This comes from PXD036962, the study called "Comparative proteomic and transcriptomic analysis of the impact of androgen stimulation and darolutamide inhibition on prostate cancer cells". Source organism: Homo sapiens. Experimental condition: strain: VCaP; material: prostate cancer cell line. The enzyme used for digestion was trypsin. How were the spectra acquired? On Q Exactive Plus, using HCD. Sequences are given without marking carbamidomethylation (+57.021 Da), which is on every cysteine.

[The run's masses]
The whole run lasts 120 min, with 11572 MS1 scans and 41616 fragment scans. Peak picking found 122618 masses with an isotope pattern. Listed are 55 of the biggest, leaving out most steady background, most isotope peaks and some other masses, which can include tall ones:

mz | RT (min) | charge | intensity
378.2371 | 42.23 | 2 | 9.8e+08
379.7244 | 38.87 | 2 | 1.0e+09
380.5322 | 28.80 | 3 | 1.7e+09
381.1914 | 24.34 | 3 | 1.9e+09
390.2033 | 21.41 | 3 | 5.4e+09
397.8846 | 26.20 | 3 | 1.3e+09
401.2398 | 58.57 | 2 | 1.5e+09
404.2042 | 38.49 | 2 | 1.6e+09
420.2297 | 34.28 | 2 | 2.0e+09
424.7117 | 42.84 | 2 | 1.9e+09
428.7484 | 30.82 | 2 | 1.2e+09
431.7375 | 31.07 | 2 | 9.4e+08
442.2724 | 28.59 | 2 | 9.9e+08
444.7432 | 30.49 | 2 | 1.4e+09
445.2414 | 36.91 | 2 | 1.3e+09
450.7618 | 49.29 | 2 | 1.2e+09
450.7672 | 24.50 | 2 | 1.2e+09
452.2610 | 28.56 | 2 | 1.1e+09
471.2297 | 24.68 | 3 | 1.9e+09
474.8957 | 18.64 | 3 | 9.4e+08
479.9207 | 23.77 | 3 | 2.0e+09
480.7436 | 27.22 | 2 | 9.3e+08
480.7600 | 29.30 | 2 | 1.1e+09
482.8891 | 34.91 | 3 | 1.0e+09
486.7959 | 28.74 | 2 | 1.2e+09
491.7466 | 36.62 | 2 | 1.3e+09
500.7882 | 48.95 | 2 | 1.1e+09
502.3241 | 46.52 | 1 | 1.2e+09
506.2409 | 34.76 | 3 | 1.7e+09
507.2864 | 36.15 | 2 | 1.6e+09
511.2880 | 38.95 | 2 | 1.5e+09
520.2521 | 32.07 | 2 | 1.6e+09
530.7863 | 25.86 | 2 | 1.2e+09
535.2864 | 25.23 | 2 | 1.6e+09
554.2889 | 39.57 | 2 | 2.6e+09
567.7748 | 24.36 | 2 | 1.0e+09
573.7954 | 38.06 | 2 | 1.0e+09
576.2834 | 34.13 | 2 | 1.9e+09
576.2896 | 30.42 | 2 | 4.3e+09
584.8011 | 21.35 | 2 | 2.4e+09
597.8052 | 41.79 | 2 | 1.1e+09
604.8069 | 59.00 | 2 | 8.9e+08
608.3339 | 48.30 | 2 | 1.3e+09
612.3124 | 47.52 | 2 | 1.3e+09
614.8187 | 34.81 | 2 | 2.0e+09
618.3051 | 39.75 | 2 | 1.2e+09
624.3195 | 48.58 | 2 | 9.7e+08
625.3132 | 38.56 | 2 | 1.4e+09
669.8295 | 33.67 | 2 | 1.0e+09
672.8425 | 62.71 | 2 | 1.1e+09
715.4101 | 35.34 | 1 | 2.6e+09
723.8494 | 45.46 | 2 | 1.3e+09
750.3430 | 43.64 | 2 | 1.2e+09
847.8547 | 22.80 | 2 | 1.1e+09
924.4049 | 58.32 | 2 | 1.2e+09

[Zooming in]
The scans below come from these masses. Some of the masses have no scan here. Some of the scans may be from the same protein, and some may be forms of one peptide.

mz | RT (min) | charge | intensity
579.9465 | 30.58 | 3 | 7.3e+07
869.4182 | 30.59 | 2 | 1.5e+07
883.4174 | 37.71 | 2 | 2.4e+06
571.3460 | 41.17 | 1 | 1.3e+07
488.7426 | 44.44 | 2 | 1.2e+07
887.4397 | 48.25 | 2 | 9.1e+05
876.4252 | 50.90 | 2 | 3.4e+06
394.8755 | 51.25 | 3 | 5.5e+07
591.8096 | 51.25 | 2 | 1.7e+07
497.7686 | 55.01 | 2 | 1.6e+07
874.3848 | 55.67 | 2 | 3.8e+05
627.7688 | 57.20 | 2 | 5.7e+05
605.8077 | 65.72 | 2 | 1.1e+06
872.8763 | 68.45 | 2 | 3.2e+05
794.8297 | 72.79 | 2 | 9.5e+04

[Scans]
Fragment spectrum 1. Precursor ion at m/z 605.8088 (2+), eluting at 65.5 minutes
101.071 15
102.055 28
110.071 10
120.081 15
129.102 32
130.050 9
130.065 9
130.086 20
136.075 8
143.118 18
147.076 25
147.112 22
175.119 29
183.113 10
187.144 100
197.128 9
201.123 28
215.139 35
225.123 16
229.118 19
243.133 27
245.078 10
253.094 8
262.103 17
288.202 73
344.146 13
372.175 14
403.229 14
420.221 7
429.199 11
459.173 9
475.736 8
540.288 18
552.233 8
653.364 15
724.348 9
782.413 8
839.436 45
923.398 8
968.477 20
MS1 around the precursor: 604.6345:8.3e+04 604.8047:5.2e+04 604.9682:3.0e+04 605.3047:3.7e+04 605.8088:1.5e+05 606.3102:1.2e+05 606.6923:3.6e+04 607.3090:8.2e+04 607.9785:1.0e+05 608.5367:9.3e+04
Top candidate: [Formyl]-TLEGELHDLR (90%)
Source protein: Prelamin-A/C (LMNA, P02545)
Ion assignments:
a1: 102.055
immonium H: 110.071
b1: 130.050
y1: 175.119
DL-CO internal: 201.123
a2: 215.139
b2-H2O: 225.123
DL internal: 229.118
b2: 243.133
HD internal: 253.094
y2: 288.202
b3: 372.175
y3: 403.229
y7^2+: 420.221
b4: 429.199
y8-H2O^2+: 475.736
y4: 540.288
y6: 782.413
y7: 839.436
y8: 968.477

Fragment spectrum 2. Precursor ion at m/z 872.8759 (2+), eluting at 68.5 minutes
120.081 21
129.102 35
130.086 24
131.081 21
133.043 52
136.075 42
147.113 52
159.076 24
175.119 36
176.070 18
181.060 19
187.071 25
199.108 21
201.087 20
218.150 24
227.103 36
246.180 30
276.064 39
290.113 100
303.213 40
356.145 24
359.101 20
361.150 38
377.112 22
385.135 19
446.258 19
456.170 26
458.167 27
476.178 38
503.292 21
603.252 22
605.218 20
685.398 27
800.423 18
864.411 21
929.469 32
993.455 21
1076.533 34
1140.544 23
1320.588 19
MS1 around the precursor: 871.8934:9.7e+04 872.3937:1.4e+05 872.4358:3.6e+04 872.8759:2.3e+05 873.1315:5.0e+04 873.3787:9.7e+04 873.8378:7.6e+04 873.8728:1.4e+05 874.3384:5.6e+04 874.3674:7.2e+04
Top candidate: [Formyl]-FNADEFEDM[Oxidation]VAEKR (90%)
Source protein: Large ribosomal subunit protein uL16 (RPL10, P27635)
Ion assignments:
immonium F: 120.081
y1: 175.119
b1: 176.070
b2: 290.113
y2: 303.213
b3: 361.150
b4-H2O: 458.167
b4: 476.178
y4: 503.292
b5: 605.218
y6-CH4SO: 685.398
y7-CH4SO: 800.423
y7: 864.411
y8-CH4SO: 929.469
y8: 993.455
y9-CH4SO: 1076.533
y9: 1140.544

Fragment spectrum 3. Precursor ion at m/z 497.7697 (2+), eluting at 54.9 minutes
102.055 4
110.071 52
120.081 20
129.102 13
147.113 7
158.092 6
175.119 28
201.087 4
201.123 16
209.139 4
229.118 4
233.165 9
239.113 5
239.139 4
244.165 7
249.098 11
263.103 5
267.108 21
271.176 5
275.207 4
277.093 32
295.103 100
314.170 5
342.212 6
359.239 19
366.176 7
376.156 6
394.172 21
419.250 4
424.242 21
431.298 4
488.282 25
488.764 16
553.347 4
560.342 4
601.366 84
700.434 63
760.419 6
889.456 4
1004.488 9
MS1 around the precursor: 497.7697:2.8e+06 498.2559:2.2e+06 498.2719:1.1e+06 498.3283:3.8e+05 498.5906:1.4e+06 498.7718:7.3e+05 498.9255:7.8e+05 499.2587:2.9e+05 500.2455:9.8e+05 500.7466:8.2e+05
Top candidate: [Formyl]-EHVIEALR (90%)
Source protein: Large ribosomal subunit protein uL16 (RPL10, P27635) (or a close relative)
Ion assignments:
immonium E: 102.055
immonium H: 110.071
y1-NH3: 158.092
y1: 175.119
EA internal: 201.087
a2: 267.108
y2-NH3: 271.176
b2-H2O: 277.093
b2: 295.103
IEA internal: 314.170
y3-NH3: 342.212
y3: 359.239
a3: 366.176
b3: 394.172
y7^2+: 419.250
y4: 488.282
precursor-H2O^2+: 488.764
y5: 601.366
y6: 700.434

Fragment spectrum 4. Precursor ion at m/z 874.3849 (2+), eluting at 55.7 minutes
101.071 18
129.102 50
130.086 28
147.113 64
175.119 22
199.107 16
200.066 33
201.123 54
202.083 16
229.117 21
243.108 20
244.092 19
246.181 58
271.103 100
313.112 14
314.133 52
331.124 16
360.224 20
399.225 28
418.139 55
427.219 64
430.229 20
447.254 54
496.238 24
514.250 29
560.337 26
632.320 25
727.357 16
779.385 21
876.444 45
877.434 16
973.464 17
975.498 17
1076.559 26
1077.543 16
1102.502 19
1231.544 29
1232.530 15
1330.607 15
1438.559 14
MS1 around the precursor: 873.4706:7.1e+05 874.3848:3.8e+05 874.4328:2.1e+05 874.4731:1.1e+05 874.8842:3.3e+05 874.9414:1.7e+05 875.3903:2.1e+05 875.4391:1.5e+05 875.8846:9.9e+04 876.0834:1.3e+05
Top candidate: [Formyl]-GNAM[Oxidation]VEEGHFAAEDVK (90%)
Source protein: Spectrin alpha chain, non-erythrocytic 1 (SPTAN1, Q13813)
Ion assignments:
y1-H2O: 129.102
y1-NH3: 130.086
y1: 147.113
b2: 200.066
VE-CO internal: 201.123
VE internal: 229.117
a3: 243.108
y2: 246.181
b3: 271.103
b4: 418.139
y6: 632.320
y7: 779.385
y9: 973.464
y10: 1102.502
y11: 1231.544
y12: 1330.607

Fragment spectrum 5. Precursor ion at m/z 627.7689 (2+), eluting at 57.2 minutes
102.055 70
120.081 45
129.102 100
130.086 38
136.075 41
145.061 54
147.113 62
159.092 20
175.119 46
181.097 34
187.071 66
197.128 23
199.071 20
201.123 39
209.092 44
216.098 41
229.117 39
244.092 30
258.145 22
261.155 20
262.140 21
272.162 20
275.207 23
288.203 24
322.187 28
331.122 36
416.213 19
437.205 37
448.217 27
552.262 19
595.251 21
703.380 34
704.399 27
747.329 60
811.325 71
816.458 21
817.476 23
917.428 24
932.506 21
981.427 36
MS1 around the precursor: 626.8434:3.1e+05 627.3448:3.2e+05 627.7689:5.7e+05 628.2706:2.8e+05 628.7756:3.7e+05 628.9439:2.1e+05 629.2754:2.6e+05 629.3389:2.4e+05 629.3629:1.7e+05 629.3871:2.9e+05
Top candidate: SGEGISEM[Oxidation]WDK (99%)
Source protein: Methylmalonic aciduria type A protein, mitochondrial (MMAA, Q8IVH4)
Ion assignments:
immonium E: 102.055
y1-H2O: 129.102
y1-NH3: 130.086
b2: 145.061
y1: 147.113
immonium W: 159.092
GEG internal: 244.092
GIS internal: 258.145
y2: 262.140
b4: 331.122
y3: 448.217
y4: 595.251
y6-CH4SO: 747.329
y6: 811.325
y8-CH4SO: 917.428
y8: 981.427

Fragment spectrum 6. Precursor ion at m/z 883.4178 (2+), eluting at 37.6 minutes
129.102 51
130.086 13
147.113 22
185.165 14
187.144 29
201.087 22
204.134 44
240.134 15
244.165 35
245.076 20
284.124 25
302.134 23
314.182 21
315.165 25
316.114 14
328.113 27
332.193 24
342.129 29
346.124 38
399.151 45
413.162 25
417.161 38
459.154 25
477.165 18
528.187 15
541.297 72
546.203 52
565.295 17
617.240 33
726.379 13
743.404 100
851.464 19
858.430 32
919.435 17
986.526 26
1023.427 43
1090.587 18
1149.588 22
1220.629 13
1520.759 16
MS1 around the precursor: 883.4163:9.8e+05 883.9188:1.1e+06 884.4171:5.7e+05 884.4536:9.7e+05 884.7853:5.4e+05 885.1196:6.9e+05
Top candidate: [Formyl]-TATDEAYKDPSNLQGK (90%)
Source protein: Spectrin alpha chain, non-erythrocytic 1 (SPTAN1, Q13813)
Ion assignments:
y1-H2O: 129.102
y1-NH3: 130.086
y1: 147.113
b2: 201.087
y2: 204.134
DE internal: 245.076
b3-H2O: 284.124
b3: 302.134
y3-H2O: 314.182
y3-NH3: 315.165
DEA internal: 316.114
TDE-H2O internal: 328.113
y3: 332.193
TDE internal: 346.124
b4-H2O: 399.151
b4: 417.161
b5: 546.203
b6: 617.240
y7-NH3: 726.379
y7: 743.404
y8: 858.430
y9: 986.526
b9: 1023.427
y10: 1149.588
y11: 1220.629

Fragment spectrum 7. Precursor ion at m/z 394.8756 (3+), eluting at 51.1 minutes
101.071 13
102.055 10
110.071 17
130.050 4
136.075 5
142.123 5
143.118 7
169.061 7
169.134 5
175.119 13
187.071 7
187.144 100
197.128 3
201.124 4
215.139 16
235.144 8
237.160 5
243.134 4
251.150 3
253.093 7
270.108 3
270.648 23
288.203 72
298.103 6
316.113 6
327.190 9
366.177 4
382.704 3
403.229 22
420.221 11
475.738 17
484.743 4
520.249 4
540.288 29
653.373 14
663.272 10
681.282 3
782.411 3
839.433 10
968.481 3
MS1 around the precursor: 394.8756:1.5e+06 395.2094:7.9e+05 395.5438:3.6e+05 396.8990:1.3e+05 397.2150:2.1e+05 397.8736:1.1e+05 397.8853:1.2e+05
Against scan 1, this peptide measures about 28.00 Da lighter. Shared peaks include scan 1's y1, y2, y3, y4, y6, y7, y7^2+ and y8. Shifted by that mass: scan 1's b2 to 215.139.
Top candidate: TLEGELHDLR (99%)
Source protein: Prelamin-A/C (LMNA, P02545)
Ion assignments:
immonium E: 102.055
immonium H: 110.071
EG-H2O internal: 169.061
y1: 175.119
EG internal: 187.071
a2: 187.144
b2-H2O: 197.128
b2: 215.139
LE internal: 243.134
LH internal: 251.150
HD internal: 253.093
y4^2+: 270.648
y2: 288.203
EGE-H2O internal: 298.103
EGE internal: 316.113
y5^2+: 327.190
LHD internal: 366.177
y6-H2O^2+: 382.704
y3: 403.229
y7^2+: 420.221
y8-H2O^2+: 475.738
y8^2+: 484.743
y4: 540.288
y5: 653.373
y6: 782.411
y7: 839.433
y8: 968.481

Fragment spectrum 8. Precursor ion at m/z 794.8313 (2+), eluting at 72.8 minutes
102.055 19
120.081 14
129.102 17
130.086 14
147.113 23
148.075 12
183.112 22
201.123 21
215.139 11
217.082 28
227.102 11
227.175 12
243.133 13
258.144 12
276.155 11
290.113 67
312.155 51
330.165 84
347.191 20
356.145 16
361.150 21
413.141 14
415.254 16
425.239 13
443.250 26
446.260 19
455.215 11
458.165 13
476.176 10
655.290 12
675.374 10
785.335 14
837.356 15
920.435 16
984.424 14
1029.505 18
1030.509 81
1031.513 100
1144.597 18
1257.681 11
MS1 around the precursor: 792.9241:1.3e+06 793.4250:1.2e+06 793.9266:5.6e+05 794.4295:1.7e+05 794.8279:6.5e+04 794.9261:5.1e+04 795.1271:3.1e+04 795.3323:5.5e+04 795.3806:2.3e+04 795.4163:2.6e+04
Relative to scan 2, the neutral mass is about 156.09 Da lighter. The peaks in common include scan 2's b2, b3 and b4. Shifted by that mass: that scan's y8 to 837.356 (y7 here).
Top candidate: [Formyl]-FNADEFEDM[Oxidation]VAEK (90%)
Source protein: Large ribosomal subunit protein uL16 (RPL10, P27635)
Ion assignments:
immonium E: 102.055
immonium F: 120.081
y1-H2O: 129.102
y1-NH3: 130.086
y1: 147.113
a1: 148.075
y2-H2O: 258.144
y2: 276.155
b2: 290.113
y3-NH3: 330.165
y3: 347.191
b3: 361.150
y4: 446.260
b4-H2O: 458.165
b4: 476.176
y7: 837.356
y8-CH4SO: 920.435
y8: 984.424

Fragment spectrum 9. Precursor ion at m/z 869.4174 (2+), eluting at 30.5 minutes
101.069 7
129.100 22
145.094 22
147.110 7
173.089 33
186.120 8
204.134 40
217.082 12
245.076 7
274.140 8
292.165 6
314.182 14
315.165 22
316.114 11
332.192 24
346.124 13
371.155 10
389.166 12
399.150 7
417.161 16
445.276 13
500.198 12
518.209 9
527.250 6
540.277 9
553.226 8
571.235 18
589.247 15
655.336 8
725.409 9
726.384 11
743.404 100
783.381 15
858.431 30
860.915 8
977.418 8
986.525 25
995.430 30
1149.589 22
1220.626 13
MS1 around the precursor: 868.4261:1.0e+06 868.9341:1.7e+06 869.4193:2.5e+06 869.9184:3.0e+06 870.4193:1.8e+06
Compared with scan 6, the neutral mass is about 28.00 Da lighter. Shared peaks include scan 6's y2, y3, y7, y8, y9, y10 and y11. Moved by the same mass: scan 6's b3 to 274.140, b4 to 389.166, b5 to 518.209, b6 to 589.247, b9 to 995.430.
Top candidate: TATDEAYKDPSNLQGK (99%)
Source protein: Spectrin alpha chain, non-erythrocytic 1 (SPTAN1, Q13813)
Ion assignments:
y2: 204.134
TD internal: 217.082
DE internal: 245.076
b3: 274.140
YK internal: 292.165
y3-H2O: 314.182
y3-NH3: 315.165
DEA internal: 316.114
y3: 332.192
TDE internal: 346.124
b4-H2O: 371.155
b4: 389.166
ATDE internal: 417.161
y4: 445.276
b5-H2O: 500.198
b5: 518.209
PSNLQ internal: 540.277
b6-H2O: 571.235
b6: 589.247
y7-NH3: 726.384
y7: 743.404
y14^2+: 783.381
y8: 858.431
b9-H2O: 977.418
y9: 986.525
b9: 995.430
y10: 1149.589
y11: 1220.626

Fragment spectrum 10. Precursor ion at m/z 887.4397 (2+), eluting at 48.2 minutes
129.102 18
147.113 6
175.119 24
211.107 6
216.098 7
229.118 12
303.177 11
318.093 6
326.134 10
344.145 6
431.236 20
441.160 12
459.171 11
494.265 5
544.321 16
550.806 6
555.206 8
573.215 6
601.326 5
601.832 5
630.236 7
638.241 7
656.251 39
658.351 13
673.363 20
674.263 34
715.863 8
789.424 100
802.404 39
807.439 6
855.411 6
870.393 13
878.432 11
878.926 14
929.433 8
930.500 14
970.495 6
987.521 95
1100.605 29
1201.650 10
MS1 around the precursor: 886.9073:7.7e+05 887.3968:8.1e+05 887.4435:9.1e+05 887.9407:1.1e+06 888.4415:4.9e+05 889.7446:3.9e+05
Top candidate: [Formyl]-LSDDNTIGKEEIQQR (85%); other (15%)
Source protein: Spectrin alpha chain, non-erythrocytic 1 (SPTAN1, Q13813)
Ion assignments:
y1: 175.119
b2-H2O: 211.107
NT internal: 216.098
b2: 229.118
y2: 303.177
SDD internal: 318.093
b3-H2O: 326.134
b3: 344.145
y3: 431.236
b4-H2O: 441.160
b4: 459.171
y8^2+: 494.265
y4: 544.321
y9^2+: 550.806
b5-H2O: 555.206
b5: 573.215
y10^2+: 601.326
y10^2+ 13C: 601.832
b6-H2O: 656.251
y11^2+: 658.351
y5: 673.363
b6: 674.263
y12^2+: 715.863
y6: 802.404
precursor-H2O^2+: 878.432
precursor-NH3^2+: 878.926
y7: 930.500
y8-NH3: 970.495
y8: 987.521
y9: 1100.605
y10: 1201.650

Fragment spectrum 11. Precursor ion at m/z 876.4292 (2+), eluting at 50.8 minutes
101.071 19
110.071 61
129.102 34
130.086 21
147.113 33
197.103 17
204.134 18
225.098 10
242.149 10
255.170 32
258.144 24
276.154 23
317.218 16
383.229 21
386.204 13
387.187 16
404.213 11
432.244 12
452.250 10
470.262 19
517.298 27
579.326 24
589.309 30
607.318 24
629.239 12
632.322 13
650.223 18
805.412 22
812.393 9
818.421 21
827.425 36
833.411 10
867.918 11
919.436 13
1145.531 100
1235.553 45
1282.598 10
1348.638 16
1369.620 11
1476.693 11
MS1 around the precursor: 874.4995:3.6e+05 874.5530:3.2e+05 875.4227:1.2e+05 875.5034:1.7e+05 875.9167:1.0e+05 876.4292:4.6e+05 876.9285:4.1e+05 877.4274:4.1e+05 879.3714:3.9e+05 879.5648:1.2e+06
Top candidate: [Formyl]-LIQSHPESAEDLQEK (90%)
Source protein: Spectrin alpha chain, non-erythrocytic 1 (SPTAN1, Q13813)
Ion assignments:
immonium Q: 101.071
immonium H: 110.071
y1-H2O: 129.102
y1-NH3: 130.086
y1: 147.113
SH-CO internal: 197.103
SH internal: 225.098
IQ internal: 242.149
b2: 255.170
y2-H2O: 258.144
y2: 276.154
b3: 383.229
y3-H2O: 386.204
y3-NH3: 387.187
y3: 404.213
b4-H2O: 452.250
b4: 470.262
y4: 517.298
a5: 579.326
b5-H2O: 589.309
b5: 607.318
PESAED internal: 629.239
y5: 632.322
b7: 833.411
precursor-NH3^2+: 867.918
y8: 919.436
y10: 1145.531
b11: 1235.553
y11: 1282.598
b12: 1348.638
y12: 1369.620
b13: 1476.693

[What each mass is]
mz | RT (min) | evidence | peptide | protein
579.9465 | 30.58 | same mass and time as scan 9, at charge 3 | TATDEAYKDPSNLQGK | SPTAN1
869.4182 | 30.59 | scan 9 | TATDEAYKDPSNLQGK | SPTAN1
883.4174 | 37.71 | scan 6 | [Formyl]-TATDEAYKDPSNLQGK | SPTAN1
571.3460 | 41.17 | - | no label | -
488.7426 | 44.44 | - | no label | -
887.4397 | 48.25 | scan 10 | [Formyl]-LSDDNTIGKEEIQQR | SPTAN1
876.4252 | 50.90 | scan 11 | [Formyl]-LIQSHPESAEDLQEK | SPTAN1
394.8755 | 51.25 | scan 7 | TLEGELHDLR | LMNA
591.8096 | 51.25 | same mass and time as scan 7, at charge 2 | TLEGELHDLR | LMNA
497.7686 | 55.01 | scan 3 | [Formyl]-EHVIEALR | RPL10 (or a close relative)
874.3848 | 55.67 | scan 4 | [Formyl]-GNAM[Oxidation]VEEGHFAAEDVK | SPTAN1
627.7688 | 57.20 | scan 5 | SGEGISEM[Oxidation]WDK | MMAA
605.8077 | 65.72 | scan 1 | [Formyl]-TLEGELHDLR | LMNA
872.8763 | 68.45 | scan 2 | [Formyl]-FNADEFEDM[Oxidation]VAEKR | RPL10
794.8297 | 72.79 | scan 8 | [Formyl]-FNADEFEDM[Oxidation]VAEK | RPL10

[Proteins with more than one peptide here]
- Scans 2, 3 and 8: 3 peptides of Large ribosomal subunit protein uL16 (RPL10, P27635). These scans cover residues 146-153 and 176-189 of its 214 residues. 1 of the peptides could also come from a close relative.
- Scans 4, 6, 9, 10 and 11: 4 peptides of Spectrin alpha chain, non-erythrocytic 1 (SPTAN1, Q13813). These scans cover residues 595-610, 847-862, 1299-1313 and 1830-1844 of its 2472 residues.